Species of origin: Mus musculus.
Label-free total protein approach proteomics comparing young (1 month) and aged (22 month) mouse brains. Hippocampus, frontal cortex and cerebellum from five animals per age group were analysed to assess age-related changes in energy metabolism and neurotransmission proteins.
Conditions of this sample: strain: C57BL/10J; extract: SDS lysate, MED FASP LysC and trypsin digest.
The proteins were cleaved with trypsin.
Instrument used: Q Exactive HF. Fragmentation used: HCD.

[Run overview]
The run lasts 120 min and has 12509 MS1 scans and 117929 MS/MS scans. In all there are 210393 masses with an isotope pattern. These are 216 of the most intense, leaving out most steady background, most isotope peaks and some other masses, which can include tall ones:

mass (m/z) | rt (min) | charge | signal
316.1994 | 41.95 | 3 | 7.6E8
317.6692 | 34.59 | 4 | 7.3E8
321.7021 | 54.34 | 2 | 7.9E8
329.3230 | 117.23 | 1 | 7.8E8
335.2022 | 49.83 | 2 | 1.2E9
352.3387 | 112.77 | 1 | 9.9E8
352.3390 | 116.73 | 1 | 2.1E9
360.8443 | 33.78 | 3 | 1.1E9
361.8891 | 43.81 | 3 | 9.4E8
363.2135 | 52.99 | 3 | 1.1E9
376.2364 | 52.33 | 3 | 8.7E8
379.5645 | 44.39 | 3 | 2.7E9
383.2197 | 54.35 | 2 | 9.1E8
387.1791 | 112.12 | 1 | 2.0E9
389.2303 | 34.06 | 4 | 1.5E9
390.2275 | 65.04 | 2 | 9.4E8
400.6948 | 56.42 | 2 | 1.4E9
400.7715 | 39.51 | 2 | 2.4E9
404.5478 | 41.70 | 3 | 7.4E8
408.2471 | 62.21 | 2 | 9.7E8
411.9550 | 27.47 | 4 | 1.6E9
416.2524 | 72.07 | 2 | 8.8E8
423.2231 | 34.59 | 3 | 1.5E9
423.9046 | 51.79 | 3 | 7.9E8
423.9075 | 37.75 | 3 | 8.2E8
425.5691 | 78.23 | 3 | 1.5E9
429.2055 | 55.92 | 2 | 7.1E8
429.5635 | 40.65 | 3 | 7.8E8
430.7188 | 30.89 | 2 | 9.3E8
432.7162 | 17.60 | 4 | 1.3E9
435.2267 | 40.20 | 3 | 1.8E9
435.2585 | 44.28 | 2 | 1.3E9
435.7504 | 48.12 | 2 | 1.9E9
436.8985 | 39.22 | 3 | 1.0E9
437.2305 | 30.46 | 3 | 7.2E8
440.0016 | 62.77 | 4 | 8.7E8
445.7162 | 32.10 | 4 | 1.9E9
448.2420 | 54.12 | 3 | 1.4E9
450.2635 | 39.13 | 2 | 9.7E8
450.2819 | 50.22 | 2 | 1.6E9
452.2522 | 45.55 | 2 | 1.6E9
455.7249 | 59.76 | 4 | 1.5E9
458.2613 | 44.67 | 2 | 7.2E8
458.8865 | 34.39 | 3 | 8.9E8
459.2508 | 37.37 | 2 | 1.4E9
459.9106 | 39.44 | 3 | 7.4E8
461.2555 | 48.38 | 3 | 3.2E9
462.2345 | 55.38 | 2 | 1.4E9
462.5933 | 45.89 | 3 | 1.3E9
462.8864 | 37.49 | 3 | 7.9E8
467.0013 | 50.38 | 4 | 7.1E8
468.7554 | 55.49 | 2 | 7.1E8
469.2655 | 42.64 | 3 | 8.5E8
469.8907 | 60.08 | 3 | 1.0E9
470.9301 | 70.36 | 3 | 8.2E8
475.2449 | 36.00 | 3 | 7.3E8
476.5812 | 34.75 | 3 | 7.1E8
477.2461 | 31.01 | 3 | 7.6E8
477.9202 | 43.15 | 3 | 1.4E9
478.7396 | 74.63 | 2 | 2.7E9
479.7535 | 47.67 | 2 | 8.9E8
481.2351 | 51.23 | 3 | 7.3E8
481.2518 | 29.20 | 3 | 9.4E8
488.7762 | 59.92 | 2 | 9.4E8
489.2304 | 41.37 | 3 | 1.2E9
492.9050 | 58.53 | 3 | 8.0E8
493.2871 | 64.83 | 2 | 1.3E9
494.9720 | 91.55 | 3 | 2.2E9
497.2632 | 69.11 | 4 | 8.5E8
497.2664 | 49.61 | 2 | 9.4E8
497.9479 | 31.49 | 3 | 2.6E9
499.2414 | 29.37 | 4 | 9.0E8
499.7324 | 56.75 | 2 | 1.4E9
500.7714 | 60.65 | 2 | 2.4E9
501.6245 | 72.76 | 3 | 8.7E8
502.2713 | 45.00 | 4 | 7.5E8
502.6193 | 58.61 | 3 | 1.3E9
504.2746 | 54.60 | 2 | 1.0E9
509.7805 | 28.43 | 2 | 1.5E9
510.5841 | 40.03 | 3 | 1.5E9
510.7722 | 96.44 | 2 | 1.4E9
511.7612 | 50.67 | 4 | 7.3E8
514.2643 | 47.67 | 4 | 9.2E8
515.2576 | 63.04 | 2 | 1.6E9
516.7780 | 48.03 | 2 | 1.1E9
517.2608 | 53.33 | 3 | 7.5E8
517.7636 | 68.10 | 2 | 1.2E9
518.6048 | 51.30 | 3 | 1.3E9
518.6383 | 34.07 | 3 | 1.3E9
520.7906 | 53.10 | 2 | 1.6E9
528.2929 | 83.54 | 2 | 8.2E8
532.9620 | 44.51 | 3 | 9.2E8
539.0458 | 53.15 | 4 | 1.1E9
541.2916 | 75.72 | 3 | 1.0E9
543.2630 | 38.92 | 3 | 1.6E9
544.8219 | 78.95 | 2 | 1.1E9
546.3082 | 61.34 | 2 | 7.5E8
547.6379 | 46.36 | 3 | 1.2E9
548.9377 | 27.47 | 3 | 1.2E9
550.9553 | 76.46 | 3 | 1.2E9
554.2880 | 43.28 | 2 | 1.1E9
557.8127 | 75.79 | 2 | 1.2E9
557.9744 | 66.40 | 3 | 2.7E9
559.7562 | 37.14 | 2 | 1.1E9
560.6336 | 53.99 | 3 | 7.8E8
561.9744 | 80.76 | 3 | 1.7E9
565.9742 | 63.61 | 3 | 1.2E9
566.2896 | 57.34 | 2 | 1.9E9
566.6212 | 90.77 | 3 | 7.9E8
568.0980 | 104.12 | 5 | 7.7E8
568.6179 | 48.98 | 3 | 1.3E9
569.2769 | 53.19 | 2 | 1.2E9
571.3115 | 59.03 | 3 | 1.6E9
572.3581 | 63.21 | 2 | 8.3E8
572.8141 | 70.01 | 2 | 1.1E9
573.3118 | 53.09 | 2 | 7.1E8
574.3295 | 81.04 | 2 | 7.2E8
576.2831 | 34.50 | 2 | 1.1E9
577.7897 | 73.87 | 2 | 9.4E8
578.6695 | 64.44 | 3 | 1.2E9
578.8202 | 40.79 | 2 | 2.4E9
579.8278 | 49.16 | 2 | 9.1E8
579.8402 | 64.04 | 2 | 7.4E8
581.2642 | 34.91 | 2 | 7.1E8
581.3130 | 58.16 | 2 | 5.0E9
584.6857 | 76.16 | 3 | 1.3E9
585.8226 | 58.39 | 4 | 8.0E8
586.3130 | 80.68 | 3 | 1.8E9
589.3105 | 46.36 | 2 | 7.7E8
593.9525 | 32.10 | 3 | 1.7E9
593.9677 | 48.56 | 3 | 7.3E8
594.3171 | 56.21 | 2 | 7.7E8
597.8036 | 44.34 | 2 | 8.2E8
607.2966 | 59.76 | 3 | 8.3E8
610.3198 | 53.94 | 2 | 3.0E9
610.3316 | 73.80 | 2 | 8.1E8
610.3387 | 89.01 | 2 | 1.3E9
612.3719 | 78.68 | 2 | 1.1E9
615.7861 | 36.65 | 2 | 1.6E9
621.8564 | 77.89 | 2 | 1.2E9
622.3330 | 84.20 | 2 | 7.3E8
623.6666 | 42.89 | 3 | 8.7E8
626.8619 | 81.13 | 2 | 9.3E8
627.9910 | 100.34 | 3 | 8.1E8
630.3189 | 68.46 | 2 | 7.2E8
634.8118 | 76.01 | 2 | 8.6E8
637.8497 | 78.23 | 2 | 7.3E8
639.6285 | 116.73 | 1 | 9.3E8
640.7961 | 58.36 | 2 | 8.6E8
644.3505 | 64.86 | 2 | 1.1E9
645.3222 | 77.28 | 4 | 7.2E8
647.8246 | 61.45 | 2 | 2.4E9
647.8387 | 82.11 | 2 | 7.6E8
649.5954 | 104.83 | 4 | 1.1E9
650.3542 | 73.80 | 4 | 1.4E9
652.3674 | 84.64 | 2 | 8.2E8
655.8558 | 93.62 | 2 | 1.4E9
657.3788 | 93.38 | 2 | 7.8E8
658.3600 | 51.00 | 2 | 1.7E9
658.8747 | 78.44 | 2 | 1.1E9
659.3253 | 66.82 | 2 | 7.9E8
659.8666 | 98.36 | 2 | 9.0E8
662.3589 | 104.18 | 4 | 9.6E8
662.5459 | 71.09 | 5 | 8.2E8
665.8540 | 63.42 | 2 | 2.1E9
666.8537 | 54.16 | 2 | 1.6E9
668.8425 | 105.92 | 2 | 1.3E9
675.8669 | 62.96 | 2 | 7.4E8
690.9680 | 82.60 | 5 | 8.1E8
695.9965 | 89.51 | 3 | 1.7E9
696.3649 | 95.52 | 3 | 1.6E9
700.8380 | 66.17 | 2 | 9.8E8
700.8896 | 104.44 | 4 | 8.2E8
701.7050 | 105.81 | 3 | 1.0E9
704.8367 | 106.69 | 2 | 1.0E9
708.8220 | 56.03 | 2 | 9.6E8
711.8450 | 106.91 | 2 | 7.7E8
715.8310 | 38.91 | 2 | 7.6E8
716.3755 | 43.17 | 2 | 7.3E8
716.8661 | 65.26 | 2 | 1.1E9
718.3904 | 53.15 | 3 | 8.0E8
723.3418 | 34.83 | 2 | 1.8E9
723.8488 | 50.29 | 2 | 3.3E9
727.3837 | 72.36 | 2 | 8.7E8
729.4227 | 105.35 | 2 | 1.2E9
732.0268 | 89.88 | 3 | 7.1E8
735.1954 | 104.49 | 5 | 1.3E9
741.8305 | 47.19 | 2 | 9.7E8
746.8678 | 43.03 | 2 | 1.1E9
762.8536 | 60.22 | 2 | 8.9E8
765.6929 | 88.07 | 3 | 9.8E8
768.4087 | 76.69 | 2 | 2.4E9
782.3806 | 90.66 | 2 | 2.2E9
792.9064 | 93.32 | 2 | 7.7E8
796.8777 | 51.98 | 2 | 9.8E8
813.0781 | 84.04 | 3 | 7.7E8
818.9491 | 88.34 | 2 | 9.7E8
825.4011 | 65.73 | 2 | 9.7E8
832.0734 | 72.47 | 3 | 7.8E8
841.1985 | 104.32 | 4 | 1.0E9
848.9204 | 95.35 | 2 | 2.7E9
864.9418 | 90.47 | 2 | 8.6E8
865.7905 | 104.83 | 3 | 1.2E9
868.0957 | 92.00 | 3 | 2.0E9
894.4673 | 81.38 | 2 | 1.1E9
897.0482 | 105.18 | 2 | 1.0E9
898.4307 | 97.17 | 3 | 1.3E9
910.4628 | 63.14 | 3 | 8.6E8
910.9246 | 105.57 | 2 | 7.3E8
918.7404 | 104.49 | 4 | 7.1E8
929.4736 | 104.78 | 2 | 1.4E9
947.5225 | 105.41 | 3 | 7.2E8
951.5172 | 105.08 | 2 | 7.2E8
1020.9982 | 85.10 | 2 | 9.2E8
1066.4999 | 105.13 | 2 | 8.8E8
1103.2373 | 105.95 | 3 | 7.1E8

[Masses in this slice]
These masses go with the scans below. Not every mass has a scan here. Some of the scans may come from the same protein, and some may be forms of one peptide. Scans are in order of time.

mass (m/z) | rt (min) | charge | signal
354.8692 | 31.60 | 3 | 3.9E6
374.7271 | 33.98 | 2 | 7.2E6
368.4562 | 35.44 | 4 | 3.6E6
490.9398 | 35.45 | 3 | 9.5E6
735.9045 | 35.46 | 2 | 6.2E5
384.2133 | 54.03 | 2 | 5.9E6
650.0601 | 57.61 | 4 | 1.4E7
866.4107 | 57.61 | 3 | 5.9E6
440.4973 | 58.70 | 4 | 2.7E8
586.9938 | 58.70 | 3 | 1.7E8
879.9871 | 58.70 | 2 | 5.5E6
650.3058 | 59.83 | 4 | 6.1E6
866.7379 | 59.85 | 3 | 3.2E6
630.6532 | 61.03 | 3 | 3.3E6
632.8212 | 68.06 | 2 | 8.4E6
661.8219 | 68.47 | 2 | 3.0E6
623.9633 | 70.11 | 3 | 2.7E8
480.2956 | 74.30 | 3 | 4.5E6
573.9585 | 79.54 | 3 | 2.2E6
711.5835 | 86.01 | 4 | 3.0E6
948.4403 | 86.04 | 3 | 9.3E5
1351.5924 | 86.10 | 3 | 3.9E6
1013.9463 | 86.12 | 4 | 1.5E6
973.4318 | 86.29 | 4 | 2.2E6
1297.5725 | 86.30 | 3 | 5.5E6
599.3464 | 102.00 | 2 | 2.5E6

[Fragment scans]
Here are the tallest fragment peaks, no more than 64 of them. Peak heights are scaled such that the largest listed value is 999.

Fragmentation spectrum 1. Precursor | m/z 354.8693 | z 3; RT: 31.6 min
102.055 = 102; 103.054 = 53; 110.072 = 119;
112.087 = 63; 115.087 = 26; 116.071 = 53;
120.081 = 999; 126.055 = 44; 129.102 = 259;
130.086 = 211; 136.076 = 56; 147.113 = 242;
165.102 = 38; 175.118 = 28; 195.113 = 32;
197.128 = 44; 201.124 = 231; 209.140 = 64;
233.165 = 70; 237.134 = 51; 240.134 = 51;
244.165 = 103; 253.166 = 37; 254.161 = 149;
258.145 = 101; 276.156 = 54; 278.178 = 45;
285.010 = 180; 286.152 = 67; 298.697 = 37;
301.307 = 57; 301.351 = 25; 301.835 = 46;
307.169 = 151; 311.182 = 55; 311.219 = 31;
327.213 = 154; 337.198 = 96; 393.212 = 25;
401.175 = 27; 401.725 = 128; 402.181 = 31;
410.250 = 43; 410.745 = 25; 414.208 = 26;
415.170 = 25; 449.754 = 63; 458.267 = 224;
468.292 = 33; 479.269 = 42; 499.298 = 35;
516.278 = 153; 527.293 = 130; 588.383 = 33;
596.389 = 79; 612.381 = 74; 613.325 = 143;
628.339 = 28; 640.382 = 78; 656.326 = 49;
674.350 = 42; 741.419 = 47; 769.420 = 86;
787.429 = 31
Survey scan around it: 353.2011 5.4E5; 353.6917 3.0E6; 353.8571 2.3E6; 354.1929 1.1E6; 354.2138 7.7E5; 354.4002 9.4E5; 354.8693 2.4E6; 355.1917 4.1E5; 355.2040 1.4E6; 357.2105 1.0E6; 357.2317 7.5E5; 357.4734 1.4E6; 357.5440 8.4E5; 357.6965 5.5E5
Ions assigned: {"147.113": "y1", "276.156": "y2", "401.725": "y6²⁺", "458.267": "y7²⁺", "129.102": "y1-H2O", "130.086": "y1-NH3", "258.145": "y2-H2O", "393.212": "y6-NH3²⁺", "449.754": "y7-NH3²⁺", "233.165": "a2", "414.208": "REQ internal", "527.293": "LREQ internal", "102.055": "E immonium", "112.087": "R-NH3 immonium", "120.081": "F immonium"}
Match: FLREQIEK
Assignment confidence: confident

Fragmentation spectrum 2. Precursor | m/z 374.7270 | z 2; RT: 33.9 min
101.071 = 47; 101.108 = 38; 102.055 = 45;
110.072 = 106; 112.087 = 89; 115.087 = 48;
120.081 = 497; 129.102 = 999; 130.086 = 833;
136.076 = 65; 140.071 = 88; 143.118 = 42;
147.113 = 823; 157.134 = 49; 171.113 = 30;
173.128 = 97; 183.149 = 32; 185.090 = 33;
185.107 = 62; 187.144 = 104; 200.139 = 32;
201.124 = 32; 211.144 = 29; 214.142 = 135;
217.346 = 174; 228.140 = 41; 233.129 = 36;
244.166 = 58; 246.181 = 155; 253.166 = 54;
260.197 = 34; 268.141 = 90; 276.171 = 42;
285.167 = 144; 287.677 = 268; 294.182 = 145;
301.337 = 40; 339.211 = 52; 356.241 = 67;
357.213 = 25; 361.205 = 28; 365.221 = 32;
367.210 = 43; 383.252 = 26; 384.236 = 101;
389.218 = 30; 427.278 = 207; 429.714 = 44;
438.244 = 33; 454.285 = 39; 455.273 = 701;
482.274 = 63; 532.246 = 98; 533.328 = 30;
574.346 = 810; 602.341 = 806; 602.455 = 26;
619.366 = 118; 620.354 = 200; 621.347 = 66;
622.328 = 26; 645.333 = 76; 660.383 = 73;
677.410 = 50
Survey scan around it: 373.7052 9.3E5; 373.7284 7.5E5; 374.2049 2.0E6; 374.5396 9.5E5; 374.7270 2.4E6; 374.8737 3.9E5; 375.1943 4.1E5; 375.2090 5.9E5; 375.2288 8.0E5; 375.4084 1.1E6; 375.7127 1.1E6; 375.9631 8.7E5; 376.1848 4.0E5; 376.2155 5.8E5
Ions assigned: {"147.113": "y1", "294.182": "y2", "365.221": "y3", "677.410": "y6", "339.211": "y6²⁺", "285.167": "b3", "384.236": "b4", "455.273": "b5", "228.140": "b5²⁺", "602.341": "b6", "129.102": "y1-H2O", "130.086": "y1-NH3", "276.171": "y2-H2O", "660.383": "y6-NH3", "268.141": "b3-NH3", "367.210": "b4-NH3", "438.244": "b5-NH3", "101.071": "a2", "356.241": "a4", "427.278": "a5", "574.346": "a6", "143.118": "VA-CO internal", "171.113": "VA internal", "101.108": "K immonium", "112.087": "R-NH3 immonium", "120.081": "F immonium"}
Match: AGRVAFK
Assignment confidence: confident

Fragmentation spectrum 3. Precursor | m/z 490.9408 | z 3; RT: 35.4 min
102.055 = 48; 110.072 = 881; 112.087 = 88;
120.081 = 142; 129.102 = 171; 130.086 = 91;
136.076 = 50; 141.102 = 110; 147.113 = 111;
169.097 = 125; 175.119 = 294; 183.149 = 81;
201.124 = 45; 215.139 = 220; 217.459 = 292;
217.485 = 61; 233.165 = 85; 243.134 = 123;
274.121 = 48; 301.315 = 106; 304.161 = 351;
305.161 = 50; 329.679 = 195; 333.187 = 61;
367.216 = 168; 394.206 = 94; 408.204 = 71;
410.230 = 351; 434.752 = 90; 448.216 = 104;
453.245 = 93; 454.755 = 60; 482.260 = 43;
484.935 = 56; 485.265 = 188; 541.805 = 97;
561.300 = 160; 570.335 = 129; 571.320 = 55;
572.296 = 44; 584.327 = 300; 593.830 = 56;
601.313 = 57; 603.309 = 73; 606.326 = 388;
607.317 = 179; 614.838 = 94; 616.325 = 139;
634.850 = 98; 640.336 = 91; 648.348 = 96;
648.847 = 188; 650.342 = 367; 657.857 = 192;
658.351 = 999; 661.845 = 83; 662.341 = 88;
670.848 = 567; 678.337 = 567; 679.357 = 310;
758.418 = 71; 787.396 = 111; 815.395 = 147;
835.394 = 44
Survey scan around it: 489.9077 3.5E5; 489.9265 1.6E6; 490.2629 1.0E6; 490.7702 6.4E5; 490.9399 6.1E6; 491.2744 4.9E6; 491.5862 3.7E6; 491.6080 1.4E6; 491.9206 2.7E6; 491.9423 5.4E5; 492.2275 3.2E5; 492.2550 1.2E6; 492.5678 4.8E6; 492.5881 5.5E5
Ions assigned: {"175.119": "y1", "304.161": "y2", "603.309": "y5", "367.216": "y9³⁺", "614.838": "y10²⁺", "410.230": "y10³⁺", "679.357": "y11²⁺", "453.245": "y11³⁺", "243.134": "b2", "485.265": "b4", "434.752": "b7²⁺", "584.327": "b10²⁺", "648.847": "b11²⁺", "541.805": "y9-NH3²⁺", "606.326": "y10-NH3²⁺", "670.848": "y11-NH3²⁺", "640.336": "b11-NH3²⁺", "215.139": "a2", "484.935": "precursor-H2O³⁺", "102.055": "E immonium", "112.087": "R-NH3 immonium"}
Match: IEELARRVAEER
Assignment confidence: confident

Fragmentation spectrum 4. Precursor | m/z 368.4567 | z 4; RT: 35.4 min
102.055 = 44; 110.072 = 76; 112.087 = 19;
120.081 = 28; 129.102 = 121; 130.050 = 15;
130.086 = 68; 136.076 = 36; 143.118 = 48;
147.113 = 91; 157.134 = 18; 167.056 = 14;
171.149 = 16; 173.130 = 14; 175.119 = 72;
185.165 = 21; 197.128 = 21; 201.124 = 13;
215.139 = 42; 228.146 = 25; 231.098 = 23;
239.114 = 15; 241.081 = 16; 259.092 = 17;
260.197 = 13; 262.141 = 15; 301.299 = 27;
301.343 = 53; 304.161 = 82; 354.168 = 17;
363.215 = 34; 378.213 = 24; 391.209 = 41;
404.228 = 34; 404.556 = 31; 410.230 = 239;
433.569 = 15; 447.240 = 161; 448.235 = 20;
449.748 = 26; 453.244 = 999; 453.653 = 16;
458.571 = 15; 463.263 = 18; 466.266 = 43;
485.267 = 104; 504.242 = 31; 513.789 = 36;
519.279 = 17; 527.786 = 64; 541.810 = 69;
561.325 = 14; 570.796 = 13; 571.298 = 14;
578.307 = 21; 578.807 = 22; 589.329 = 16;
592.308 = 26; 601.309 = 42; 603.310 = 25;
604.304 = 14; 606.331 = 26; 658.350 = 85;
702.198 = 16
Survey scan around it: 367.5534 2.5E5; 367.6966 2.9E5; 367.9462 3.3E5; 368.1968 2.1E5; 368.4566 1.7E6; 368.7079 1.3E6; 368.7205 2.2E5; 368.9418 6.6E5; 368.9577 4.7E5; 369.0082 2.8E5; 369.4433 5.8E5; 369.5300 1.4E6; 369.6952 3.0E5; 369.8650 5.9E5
Same neutral mass as scan 3, at another charge and at about the same time. The peaks in common include scan 3's y1, y2, y5, y10³⁺ and y11³⁺.
Ions assigned: {"175.119": "y1", "304.161": "y2", "504.242": "y4", "603.310": "y5", "410.230": "y10³⁺", "453.244": "y11³⁺", "449.748": "y7-NH3²⁺", "541.810": "y9-NH3²⁺", "606.331": "y10-NH3²⁺", "354.168": "b3-H2O", "215.139": "a2", "228.146": "AR internal", "231.098": "EE-CO internal", "241.081": "EE-H2O internal", "259.092": "EE internal", "102.055": "E immonium", "112.087": "R-NH3 immonium"}
Match: IEELARRVAEER
Assignment confidence: fairly confident

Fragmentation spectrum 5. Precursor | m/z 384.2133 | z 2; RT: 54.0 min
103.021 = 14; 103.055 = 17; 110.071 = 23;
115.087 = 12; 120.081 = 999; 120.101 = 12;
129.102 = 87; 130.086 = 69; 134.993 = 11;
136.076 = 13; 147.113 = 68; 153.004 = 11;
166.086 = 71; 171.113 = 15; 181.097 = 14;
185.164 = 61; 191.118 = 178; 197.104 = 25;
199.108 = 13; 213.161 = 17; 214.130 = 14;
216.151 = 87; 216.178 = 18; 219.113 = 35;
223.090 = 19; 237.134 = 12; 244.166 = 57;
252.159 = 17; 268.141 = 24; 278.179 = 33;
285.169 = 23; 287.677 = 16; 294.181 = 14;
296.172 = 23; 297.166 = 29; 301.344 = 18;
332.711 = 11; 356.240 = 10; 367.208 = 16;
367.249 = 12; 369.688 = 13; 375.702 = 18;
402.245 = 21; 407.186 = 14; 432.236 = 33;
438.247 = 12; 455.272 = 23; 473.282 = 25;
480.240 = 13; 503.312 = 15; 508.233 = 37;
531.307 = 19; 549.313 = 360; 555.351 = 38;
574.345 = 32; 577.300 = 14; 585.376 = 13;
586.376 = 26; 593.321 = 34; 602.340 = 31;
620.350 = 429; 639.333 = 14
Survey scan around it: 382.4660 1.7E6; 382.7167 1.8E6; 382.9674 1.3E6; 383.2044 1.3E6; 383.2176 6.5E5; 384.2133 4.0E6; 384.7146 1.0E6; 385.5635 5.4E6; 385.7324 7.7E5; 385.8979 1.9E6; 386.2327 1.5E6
Ions assigned: {"166.086": "y1", "549.313": "y5", "620.350": "y6", "219.113": "b2", "432.236": "b4", "531.307": "b5", "602.340": "b6", "191.118": "a2", "503.312": "a5", "574.345": "a6", "375.702": "precursor-NH3²⁺", "171.113": "VA internal", "214.130": "GR internal", "285.169": "AGR internal", "120.081": "F immonium"}
Match: FAGRVAF
Assignment confidence: fairly confident

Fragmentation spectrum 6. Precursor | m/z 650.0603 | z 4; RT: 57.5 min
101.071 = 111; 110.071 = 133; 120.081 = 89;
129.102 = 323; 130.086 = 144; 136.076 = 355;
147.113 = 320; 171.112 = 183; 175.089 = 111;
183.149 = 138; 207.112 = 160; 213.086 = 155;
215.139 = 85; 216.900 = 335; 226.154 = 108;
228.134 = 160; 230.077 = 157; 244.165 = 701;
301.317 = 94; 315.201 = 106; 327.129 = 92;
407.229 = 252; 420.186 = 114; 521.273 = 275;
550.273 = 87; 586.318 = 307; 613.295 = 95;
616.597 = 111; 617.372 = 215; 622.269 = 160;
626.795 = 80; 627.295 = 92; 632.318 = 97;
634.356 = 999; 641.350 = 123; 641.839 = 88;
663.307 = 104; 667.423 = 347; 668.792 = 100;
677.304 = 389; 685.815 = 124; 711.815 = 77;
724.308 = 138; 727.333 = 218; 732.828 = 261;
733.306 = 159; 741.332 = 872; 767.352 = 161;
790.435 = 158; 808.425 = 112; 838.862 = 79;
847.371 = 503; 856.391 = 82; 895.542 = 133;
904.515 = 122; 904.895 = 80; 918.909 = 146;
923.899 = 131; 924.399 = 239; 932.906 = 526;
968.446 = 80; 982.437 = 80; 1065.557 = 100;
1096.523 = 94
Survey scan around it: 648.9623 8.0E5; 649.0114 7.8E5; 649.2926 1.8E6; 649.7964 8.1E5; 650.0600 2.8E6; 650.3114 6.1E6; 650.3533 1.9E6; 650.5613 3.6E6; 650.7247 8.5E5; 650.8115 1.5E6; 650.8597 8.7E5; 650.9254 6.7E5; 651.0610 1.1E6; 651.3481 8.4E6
Ions assigned: {"147.113": "y1", "244.165": "y2", "407.229": "y3", "521.273": "y4", "634.356": "y5", "230.077": "b2", "677.304": "b11²⁺", "741.332": "b12²⁺", "847.371": "b14²⁺", "932.906": "b16²⁺", "622.269": "b16³⁺", "982.437": "b17²⁺", "129.102": "y1-H2O", "130.086": "y1-NH3", "226.154": "y2-H2O", "550.273": "y10-NH3²⁺", "668.792": "b11-NH3²⁺", "838.862": "b14-NH3²⁺", "923.899": "b16-H2O²⁺", "924.399": "b16-NH3²⁺", "213.086": "PD internal", "228.134": "LN internal", "327.129": "PDN internal", "101.071": "Q immonium", "136.076": "Y immonium"}
Match: NDVCRPGRYYEQPDNGVLNYPK
Assignment confidence: confident

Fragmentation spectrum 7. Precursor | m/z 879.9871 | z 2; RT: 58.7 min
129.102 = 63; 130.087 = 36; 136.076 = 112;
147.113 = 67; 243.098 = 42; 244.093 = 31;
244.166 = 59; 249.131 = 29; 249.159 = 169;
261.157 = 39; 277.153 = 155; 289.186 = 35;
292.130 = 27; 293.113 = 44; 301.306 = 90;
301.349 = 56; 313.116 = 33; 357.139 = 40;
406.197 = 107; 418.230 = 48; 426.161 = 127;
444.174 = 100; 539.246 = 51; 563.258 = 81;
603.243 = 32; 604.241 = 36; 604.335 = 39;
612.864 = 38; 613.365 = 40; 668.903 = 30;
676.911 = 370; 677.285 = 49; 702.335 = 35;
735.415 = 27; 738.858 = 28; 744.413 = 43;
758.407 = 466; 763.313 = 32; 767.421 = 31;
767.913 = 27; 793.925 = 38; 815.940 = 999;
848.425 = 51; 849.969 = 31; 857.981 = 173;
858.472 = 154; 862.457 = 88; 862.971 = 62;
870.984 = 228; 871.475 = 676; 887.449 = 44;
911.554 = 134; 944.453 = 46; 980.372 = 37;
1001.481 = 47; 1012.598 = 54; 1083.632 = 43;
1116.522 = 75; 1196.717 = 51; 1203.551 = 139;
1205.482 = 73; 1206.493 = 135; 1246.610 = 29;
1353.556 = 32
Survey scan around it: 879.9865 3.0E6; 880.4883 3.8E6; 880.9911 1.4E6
Ions assigned: {"147.113": "y1", "244.166": "y2", "911.554": "y8", "1012.598": "y9", "1083.632": "y10", "1196.717": "y11", "676.911": "y12²⁺", "292.130": "b2", "563.258": "b4", "848.425": "b7", "1246.610": "b11", "758.407": "b13²⁺", "129.102": "y1-H2O", "130.087": "y1-NH3", "870.984": "precursor-H2O²⁺", "871.475": "precursor-NH3²⁺", "136.076": "Y immonium"}
Match: YQDRLATPGLMIRPK
Assignment confidence: confident

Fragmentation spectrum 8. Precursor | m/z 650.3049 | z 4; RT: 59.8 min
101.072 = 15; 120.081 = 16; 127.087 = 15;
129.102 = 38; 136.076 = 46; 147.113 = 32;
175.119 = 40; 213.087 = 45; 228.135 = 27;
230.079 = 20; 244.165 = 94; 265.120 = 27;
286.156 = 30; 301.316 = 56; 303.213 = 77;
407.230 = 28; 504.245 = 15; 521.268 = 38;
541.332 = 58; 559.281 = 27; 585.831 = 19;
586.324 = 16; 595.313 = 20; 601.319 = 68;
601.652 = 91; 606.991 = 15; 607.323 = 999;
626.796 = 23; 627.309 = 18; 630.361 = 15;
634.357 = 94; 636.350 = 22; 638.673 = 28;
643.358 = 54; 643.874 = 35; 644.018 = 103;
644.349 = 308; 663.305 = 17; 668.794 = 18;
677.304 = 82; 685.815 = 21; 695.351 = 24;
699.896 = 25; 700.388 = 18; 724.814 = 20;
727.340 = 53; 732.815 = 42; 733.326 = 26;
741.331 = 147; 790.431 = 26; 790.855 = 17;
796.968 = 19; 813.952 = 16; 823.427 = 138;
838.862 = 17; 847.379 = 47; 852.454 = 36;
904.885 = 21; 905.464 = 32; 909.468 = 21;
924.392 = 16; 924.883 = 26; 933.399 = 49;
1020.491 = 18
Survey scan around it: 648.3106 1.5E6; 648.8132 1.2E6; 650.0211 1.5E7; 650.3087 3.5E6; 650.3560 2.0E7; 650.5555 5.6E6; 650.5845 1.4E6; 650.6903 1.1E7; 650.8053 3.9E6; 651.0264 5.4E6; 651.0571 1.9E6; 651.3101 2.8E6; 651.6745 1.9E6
Against scan 6, this peptide measures about 0.98 Da heavier. Recurring here: that scan's b11²⁺, b12²⁺, b14²⁺, y1, y2, y3, y4 and y5. Shifted by that mass, divided by the ion's charge: that scan's b16²⁺ to 933.399.
Ions assigned: {"147.113": "y1", "244.165": "y2", "407.230": "y3", "521.268": "y4", "634.357": "y5", "790.431": "y7", "905.464": "y8", "1020.491": "y9", "559.281": "y10²⁺", "230.079": "b2", "677.304": "b11²⁺", "741.331": "b12²⁺", "847.379": "b14²⁺", "904.885": "b15²⁺", "933.399": "b16²⁺", "129.102": "y1-H2O", "504.245": "y4-NH3", "668.794": "b11-NH3²⁺", "732.815": "b12-NH3²⁺", "838.862": "b14-NH3²⁺", "924.392": "b16-H2O²⁺", "924.883": "b16-NH3²⁺", "101.072": "Q immonium", "136.076": "Y immonium"}
Match: NDVCRPGRYYEQPDN[Deamidated]GVLNYPK
Assignment confidence: confident

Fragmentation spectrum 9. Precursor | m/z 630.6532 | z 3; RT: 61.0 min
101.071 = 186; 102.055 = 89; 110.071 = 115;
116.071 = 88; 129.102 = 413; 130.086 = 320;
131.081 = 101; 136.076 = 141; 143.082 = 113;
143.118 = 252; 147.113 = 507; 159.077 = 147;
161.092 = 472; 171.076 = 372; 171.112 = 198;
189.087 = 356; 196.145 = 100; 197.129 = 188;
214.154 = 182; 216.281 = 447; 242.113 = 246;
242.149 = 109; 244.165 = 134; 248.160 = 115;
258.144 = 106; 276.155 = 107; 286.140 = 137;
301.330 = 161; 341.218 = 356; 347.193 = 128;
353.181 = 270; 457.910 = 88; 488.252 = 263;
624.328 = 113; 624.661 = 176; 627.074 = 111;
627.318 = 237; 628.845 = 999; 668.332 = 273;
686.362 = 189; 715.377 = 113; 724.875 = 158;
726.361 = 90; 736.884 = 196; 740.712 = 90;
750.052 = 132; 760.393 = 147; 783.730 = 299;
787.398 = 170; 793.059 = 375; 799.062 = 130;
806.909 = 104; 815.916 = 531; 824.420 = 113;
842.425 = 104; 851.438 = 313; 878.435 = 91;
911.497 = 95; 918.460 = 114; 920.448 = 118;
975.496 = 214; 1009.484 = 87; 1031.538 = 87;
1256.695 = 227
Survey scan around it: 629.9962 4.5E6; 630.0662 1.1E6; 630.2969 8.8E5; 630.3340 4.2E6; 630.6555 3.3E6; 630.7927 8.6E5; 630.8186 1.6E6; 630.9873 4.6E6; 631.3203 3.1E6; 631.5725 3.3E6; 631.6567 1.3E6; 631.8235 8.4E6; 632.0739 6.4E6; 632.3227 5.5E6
Ions assigned: {"147.113": "y1", "276.155": "y2", "347.193": "y3", "1256.695": "y11", "628.845": "y11²⁺", "686.362": "y12²⁺", "736.884": "y13²⁺", "787.398": "y14²⁺", "815.916": "y15²⁺", "851.438": "y16²⁺", "189.087": "b2", "129.102": "y1-H2O", "130.086": "y1-NH3", "258.144": "y2-H2O", "806.909": "y15-H2O²⁺", "842.425": "y16-H2O²⁺", "171.076": "b2-H2O", "242.113": "b3-H2O", "161.092": "a2", "131.081": "SA-CO internal", "159.077": "SA internal", "102.055": "E immonium"}
Match: TSAGTTDPEEATRLLAEK
Assignment confidence: confident
Likely co-fragmented peptide: GLDPYNM[Oxidation]LPPK (2+, m/z 630.82): b2 171.112, y2 244.165, b3 286.140, y3 341.218, y6 715.377, y8 975.496

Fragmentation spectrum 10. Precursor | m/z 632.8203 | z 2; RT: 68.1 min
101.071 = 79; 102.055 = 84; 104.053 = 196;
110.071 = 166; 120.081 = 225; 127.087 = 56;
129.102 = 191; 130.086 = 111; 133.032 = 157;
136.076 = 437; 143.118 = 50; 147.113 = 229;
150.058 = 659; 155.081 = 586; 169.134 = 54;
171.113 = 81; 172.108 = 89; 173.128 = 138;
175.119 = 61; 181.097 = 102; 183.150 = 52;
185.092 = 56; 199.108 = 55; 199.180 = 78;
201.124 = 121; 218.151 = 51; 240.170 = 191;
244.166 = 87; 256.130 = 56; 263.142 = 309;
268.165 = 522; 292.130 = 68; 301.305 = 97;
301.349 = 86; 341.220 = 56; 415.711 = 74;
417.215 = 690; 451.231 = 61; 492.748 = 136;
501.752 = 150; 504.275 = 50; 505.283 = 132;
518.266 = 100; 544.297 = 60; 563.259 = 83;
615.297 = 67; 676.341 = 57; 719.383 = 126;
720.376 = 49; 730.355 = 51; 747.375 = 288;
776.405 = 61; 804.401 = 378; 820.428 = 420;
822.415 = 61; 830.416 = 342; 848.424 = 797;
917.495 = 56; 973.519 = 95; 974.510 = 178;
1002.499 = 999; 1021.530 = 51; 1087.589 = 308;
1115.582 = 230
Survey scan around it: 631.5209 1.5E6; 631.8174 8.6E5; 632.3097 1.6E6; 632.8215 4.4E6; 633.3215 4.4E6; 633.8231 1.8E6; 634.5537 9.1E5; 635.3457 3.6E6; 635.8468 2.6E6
Compared with scan 7, this peptide measures about 494.33 Da lighter. Shared peaks include scan 7's b2, b4 and b7. Shifted by that mass: that scan's y8 to 417.215 (y4 here), y9 to 518.266 (y5 here).
Ions assigned: {"150.058": "y1", "263.142": "y2", "417.215": "y4", "518.266": "y5", "973.519": "y9", "292.130": "b2", "563.259": "b4", "676.341": "b5", "747.375": "b6", "848.424": "b7", "1002.499": "b9", "501.752": "b9²⁺", "1115.582": "b10", "730.355": "b6-NH3", "830.416": "b7-H2O", "415.711": "b7-H2O²⁺", "492.748": "b9-H2O²⁺", "719.383": "a6", "820.428": "a7", "974.510": "a9", "1087.589": "a10", "127.087": "PG-CO internal", "143.118": "GL-CO internal", "155.081": "PG internal", "171.113": "GL internal", "181.097": "TP-H2O internal", "199.108": "TP internal", "256.130": "TPG internal", "268.165": "PGL internal", "101.071": "Q immonium", "104.053": "M immonium", "136.076": "Y immonium"}
Match: YQDRLATPGLM
Assignment confidence: confident

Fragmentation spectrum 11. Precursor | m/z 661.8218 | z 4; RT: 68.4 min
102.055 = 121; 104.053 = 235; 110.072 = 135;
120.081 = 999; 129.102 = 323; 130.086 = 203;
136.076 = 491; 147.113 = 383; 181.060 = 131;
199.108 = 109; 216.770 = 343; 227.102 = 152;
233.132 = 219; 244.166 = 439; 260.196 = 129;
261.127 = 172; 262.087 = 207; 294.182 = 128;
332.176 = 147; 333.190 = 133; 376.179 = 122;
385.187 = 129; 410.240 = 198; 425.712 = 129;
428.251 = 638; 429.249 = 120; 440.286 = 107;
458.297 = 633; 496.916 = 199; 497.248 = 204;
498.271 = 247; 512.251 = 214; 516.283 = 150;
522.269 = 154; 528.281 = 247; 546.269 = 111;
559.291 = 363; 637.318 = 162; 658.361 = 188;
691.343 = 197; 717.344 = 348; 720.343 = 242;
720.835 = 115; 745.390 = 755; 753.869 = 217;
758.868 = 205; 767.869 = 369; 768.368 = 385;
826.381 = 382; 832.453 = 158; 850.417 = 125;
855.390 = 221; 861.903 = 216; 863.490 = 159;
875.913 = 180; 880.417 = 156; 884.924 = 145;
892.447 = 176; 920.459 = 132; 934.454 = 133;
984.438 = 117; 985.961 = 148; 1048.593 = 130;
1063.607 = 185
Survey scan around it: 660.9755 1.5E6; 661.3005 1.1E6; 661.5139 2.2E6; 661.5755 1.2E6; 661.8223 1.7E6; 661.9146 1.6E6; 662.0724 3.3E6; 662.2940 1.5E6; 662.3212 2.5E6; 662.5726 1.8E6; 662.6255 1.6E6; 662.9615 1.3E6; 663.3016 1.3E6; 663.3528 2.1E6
Ions assigned: none
Match: no reliable match

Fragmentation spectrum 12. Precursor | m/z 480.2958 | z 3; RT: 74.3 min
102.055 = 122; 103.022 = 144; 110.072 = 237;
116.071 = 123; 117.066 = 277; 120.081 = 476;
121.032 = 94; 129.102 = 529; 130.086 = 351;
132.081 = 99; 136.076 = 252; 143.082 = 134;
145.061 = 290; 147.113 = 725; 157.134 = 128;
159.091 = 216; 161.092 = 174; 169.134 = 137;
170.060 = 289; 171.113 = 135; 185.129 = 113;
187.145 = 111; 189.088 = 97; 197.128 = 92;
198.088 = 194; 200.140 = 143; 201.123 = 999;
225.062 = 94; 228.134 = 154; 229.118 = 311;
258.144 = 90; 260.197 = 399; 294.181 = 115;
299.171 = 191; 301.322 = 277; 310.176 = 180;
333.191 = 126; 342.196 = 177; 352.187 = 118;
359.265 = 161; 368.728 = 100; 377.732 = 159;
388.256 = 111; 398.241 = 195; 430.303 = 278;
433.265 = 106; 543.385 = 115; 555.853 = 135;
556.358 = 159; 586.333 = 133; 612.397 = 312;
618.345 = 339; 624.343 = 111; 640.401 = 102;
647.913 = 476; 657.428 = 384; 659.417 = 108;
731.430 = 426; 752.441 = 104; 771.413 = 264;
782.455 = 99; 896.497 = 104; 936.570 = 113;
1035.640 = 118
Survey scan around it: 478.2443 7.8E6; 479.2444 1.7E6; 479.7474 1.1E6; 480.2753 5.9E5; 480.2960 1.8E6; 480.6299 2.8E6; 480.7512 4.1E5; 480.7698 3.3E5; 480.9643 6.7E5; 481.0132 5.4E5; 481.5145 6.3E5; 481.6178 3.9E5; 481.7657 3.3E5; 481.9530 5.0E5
Ions assigned: {"147.113": "y1", "260.197": "y2", "359.265": "y3", "430.303": "y4", "543.385": "y5", "657.428": "y6", "555.853": "y10²⁺", "612.397": "y11²⁺", "647.913": "y12²⁺", "145.061": "b2", "586.333": "b6", "342.196": "b7²⁺", "782.455": "b8", "896.497": "b9", "129.102": "y1-H2O", "130.086": "y1-NH3", "640.401": "y6-NH3", "198.088": "b3-H2O", "333.191": "b7-H2O²⁺", "117.066": "a2", "299.171": "NLA internal", "398.241": "VNLA internal", "556.358": "y10²⁺ iso1"}
Match: GSALRTPVNLAVLK
Assignment confidence: confident

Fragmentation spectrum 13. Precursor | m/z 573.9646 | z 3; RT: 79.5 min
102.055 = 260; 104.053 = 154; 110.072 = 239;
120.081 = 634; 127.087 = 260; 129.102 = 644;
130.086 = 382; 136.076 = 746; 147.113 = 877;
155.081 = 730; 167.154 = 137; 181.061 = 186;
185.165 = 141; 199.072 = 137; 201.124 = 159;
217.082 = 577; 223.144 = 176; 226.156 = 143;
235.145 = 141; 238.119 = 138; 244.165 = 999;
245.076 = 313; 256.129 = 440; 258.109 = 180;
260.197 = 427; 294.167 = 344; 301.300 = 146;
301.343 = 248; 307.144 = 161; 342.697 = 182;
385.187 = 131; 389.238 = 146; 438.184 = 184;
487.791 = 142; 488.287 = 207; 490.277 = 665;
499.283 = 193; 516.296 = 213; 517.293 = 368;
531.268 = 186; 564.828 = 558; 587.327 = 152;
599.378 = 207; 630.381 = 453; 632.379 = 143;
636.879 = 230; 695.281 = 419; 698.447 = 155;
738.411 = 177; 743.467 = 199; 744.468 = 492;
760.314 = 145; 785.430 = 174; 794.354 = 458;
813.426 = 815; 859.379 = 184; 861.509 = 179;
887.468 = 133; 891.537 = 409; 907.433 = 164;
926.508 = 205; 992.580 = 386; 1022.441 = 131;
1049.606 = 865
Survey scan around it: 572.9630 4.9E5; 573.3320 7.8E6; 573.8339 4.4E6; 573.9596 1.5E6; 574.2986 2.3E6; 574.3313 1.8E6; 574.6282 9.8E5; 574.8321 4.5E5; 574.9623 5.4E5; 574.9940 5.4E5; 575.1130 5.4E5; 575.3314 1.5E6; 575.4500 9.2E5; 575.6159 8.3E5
Ions assigned: {"147.113": "y1", "244.165": "y2", "599.378": "y5", "698.447": "y6", "861.509": "y7", "738.411": "y12²⁺", "245.076": "b2", "760.314": "b6", "859.379": "b7", "1022.441": "b8", "129.102": "y1-H2O", "130.086": "y1-NH3", "226.156": "y2-H2O", "217.082": "a2", "102.055": "E immonium", "136.076": "Y immonium"}
Match: DEEERTVYVELLPK
Assignment confidence: confident

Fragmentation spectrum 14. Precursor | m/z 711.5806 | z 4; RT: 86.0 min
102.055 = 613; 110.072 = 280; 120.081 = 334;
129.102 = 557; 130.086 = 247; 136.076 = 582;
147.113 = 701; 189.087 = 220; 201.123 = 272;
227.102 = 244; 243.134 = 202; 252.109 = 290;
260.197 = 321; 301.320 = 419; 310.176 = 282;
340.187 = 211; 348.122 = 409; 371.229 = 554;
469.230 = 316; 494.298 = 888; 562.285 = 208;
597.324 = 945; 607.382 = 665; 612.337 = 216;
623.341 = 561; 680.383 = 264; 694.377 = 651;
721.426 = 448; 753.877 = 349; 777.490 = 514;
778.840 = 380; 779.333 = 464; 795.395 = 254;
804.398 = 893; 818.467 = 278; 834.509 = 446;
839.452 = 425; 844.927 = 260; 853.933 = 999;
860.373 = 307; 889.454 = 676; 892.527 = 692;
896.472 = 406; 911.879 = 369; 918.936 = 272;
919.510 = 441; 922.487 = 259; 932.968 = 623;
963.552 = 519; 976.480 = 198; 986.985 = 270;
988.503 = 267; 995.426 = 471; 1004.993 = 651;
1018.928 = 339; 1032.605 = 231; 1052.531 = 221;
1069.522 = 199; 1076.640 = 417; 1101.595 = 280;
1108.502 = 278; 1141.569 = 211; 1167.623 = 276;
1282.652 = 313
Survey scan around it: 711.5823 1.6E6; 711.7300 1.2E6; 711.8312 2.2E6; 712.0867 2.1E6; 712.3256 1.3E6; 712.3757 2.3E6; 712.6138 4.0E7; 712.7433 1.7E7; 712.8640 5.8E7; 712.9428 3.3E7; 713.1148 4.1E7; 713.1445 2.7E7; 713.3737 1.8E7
Ions assigned: {"147.113": "y1", "623.341": "y5", "694.377": "y6", "922.487": "y8", "252.109": "b2", "778.840": "b13²⁺", "860.373": "b14²⁺", "911.879": "b15²⁺", "1018.928": "b17²⁺", "129.102": "y1-H2O", "130.086": "y1-NH3", "201.123": "y2-NH3", "102.055": "E immonium", "110.072": "H immonium", "136.076": "Y immonium"}
Match: NHEQLEGNERYEGYCVDLAYEIAK
Assignment confidence: fairly confident

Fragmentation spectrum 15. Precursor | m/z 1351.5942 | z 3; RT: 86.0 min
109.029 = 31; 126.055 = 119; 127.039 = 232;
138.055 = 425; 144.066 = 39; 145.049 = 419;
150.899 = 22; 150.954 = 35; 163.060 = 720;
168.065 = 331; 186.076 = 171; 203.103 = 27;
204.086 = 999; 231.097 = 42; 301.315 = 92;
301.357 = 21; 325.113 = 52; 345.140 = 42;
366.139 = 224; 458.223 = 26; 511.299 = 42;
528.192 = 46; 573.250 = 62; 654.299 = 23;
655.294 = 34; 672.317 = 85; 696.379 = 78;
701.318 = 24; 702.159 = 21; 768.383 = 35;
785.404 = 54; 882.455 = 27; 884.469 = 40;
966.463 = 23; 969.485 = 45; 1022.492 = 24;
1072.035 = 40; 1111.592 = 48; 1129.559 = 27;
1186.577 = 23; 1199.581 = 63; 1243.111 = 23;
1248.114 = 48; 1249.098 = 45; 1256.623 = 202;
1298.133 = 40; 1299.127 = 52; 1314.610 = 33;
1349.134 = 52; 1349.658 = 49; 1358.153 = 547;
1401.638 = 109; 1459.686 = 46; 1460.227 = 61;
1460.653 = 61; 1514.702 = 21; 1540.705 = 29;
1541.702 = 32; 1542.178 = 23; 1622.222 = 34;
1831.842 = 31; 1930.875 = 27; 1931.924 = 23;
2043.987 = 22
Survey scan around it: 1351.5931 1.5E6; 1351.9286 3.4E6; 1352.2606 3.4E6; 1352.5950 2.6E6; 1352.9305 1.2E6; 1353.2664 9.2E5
Ions assigned: {"511.299": "y4", "696.379": "y6", "882.455": "y7", "969.485": "y8", "1199.581": "y10", "1314.610": "y11", "1401.638": "y12", "701.318": "y12²⁺", "1514.702": "y13", "231.097": "b2", "345.140": "b3", "458.223": "b4", "573.250": "b5", "672.317": "b6", "785.404": "b7", "884.469": "b8", "1111.592": "b10", "654.299": "b6-H2O", "655.294": "b6-NH3", "768.383": "b7-NH3", "203.103": "a2", "138.055": "HexNAc fragment oxonium", "144.066": "HexNAc fragment oxonium", "168.065": "HexNAc-2H2O oxonium", "186.076": "HexNAc-H2O oxonium", "204.086": "HexNAc oxonium", "366.139": "HexHexNAc oxonium", "528.192": "Hex2HexNAc oxonium", "1256.623": "Y0²⁺", "1358.153": "Y1²⁺", "1459.686": "Y2²⁺", "1540.705": "Y3²⁺"}
Match: TENLDVIVN[Glycan:HexNAc2Hex7]ISDTESWGQHVQK
Assignment confidence: fairly confident

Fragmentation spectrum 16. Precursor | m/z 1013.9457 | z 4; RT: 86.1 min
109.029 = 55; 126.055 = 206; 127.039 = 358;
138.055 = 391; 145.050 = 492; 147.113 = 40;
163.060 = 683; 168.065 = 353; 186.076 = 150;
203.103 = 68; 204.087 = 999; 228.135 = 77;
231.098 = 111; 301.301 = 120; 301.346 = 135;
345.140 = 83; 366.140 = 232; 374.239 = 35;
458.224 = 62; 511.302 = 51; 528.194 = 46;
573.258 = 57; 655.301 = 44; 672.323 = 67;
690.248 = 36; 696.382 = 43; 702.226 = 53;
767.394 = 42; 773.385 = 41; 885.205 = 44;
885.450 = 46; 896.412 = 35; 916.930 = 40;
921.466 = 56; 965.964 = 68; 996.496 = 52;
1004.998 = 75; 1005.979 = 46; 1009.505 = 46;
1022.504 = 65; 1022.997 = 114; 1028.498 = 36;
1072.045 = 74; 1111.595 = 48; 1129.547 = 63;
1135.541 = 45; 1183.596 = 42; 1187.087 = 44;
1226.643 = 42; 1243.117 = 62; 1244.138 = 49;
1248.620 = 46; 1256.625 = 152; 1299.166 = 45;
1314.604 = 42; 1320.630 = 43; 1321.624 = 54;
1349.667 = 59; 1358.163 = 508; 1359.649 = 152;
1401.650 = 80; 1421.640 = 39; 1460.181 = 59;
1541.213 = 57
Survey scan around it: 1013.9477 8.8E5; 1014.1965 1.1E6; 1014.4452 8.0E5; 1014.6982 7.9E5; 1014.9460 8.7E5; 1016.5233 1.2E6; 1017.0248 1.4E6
Ions assigned: {"147.113": "y1", "374.239": "y3", "511.302": "y4", "696.382": "y6", "1314.604": "y11", "1401.650": "y12", "231.098": "b2", "345.140": "b3", "458.224": "b4", "573.258": "b5", "672.323": "b6", "1111.595": "b10", "655.301": "b6-NH3", "767.394": "b7-H2O", "203.103": "a2", "138.055": "HexNAc fragment oxonium", "168.065": "HexNAc-2H2O oxonium", "186.076": "HexNAc-H2O oxonium", "204.087": "HexNAc oxonium", "366.140": "HexHexNAc oxonium", "528.194": "Hex2HexNAc oxonium", "1135.541": "Y5³⁺", "1256.625": "Y0²⁺", "1358.163": "Y1²⁺", "228.135": "NL internal"}
Match: TENLDVIVN[Glycan:HexNAc2Hex7]ISDTESWGQHVQK
Assignment confidence: fairly confident

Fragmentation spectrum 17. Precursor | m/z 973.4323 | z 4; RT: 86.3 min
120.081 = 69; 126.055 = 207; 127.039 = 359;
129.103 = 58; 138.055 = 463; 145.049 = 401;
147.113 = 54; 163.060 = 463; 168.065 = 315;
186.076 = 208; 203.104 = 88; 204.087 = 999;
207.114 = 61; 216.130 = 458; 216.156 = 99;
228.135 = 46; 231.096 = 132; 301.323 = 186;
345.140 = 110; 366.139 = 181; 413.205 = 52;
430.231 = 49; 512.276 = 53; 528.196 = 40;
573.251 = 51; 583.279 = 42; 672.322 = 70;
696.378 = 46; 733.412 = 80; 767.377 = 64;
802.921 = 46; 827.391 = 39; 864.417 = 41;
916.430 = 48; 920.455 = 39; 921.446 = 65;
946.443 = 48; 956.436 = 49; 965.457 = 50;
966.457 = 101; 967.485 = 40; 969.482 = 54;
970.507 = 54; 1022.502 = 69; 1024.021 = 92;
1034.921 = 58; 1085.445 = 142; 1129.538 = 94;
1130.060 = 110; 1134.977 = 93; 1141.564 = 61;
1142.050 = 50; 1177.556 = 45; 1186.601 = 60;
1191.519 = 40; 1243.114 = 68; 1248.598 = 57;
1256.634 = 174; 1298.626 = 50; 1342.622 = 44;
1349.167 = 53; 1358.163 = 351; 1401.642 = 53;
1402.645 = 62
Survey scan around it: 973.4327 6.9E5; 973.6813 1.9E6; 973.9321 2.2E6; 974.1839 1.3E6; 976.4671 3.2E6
Ions assigned: {"147.113": "y1", "696.378": "y6", "969.482": "y8", "1401.642": "y12", "864.417": "y15²⁺", "970.507": "y17²⁺", "1141.564": "y20²⁺", "231.096": "b2", "345.140": "b3", "573.251": "b5", "672.322": "b6", "129.103": "y1-H2O", "203.104": "a2", "138.055": "HexNAc fragment oxonium", "168.065": "HexNAc-2H2O oxonium", "186.076": "HexNAc-H2O oxonium", "204.087": "HexNAc oxonium", "366.139": "HexHexNAc oxonium", "528.196": "Hex2HexNAc oxonium", "1256.634": "Y0²⁺", "1358.163": "Y1²⁺", "228.135": "NL internal", "1402.645": "y12 iso1"}
Match: TENLDVIVN[Glycan:HexNAc2Hex6]ISDTESWGQHVQK
Assignment confidence: fairly confident

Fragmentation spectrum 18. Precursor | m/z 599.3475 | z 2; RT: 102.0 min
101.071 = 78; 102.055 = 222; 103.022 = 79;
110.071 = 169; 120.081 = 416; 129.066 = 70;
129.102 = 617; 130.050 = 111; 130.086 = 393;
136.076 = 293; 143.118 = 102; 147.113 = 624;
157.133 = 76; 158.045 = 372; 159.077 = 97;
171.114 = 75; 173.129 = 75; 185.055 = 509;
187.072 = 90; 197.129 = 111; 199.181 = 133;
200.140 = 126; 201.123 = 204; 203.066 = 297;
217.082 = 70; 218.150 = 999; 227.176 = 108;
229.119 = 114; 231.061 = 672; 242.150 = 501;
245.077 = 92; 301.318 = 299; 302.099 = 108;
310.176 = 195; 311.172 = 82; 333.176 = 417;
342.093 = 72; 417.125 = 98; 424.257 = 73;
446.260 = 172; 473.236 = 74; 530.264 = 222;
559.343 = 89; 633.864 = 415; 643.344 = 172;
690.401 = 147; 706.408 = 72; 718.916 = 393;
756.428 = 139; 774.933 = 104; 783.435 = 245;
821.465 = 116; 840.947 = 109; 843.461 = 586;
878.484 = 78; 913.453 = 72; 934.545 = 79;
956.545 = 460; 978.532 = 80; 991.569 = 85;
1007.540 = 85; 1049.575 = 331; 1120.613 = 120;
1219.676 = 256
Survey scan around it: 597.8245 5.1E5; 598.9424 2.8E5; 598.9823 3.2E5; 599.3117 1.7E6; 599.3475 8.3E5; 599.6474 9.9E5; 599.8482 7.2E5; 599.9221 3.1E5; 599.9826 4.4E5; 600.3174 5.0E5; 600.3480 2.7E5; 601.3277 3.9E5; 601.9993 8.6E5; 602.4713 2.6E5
Ions assigned: {"147.113": "y1", "310.176": "y2", "473.236": "y3", "530.264": "y4", "643.344": "y5", "756.428": "y6", "843.461": "y7", "956.545": "y8", "129.066": "b2", "242.150": "b3", "129.102": "y1-H2O", "130.086": "y1-NH3", "424.257": "b5-H2O", "101.071": "a2", "136.076": "Y immonium"}
Match: GAILSLLGYYK
Assignment confidence: confident

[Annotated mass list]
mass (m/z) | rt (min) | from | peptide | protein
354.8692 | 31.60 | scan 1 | FLREQIEK | Larp7
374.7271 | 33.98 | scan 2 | AGRVAFK | Atp1b2
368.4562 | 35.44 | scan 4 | IEELARRVAEER | Map7
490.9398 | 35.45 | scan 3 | IEELARRVAEER | Map7
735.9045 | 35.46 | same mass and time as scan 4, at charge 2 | IEELARRVAEER | Map7
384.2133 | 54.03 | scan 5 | FAGRVAF | Atp1b2
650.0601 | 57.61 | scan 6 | NDVCRPGRYYEQPDNGVLNYPK | Atp1b2
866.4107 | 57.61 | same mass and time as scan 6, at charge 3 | NDVCRPGRYYEQPDNGVLNYPK | Atp1b2
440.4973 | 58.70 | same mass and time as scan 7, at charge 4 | YQDRLATPGLMIRPK | Atp1b2
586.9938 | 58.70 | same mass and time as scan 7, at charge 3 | YQDRLATPGLMIRPK | Atp1b2
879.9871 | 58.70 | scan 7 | YQDRLATPGLMIRPK | Atp1b2
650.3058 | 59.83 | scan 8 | NDVCRPGRYYEQPDN[Deamidated]GVLNYPK | Atp1b2
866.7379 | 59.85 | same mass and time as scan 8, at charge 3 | NDVCRPGRYYEQPDN[Deamidated]GVLNYPK | Atp1b2
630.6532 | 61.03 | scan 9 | TSAGTTDPEEATRLLAEK | Map7
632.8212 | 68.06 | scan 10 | YQDRLATPGLM | Atp1b2
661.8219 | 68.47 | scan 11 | unknown | -
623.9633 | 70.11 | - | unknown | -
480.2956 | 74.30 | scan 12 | GSALRTPVNLAVLK | Gria3
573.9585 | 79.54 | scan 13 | DEEERTVYVELLPK | Larp7
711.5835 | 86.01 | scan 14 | NHEQLEGNERYEGYCVDLAYEIAK | Gria3
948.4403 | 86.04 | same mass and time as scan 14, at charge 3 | NHEQLEGNERYEGYCVDLAYEIAK | Gria3
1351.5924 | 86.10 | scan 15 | TENLDVIVN[Glycan:HexNAc2Hex7]ISDTESWGQHVQK | Atp1b2
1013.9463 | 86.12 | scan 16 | TENLDVIVN[Glycan:HexNAc2Hex7]ISDTESWGQHVQK | Atp1b2
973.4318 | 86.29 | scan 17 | TENLDVIVN[Glycan:HexNAc2Hex6]ISDTESWGQHVQK | Atp1b2
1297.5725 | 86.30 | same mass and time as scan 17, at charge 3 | TENLDVIVN[Glycan:HexNAc2Hex6]ISDTESWGQHVQK | Atp1b2
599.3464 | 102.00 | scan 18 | GAILSLLGYYK | Gria3

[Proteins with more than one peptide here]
- Scans 1 and 13: 2 peptides of La-related protein 7 (Larp7, Q05CL8). These scans cover residues 50-57 and 115-128 of its 570 residues.
- Scans 2, 5, 6, 7, 8, 10, 15, 16 and 17: 6 peptides of Sodium/potassium-transporting ATPase subunit beta-2 (Atp1b2, P14231). These scans cover residues 73-109, 126-147 and 277-284 of its 290 residues.
- Scans 3, 4 and 9: 2 peptides of Ensconsin (Map7, O88735). These scans cover residues 452-469 and 495-506 of its 730 residues.
- Scans 12, 14 and 18: 3 peptides of Glutamate receptor 3 (Gria3, Q9Z2W9). These scans cover residues 141-151, 435-458 and 765-778 of its 888 residues.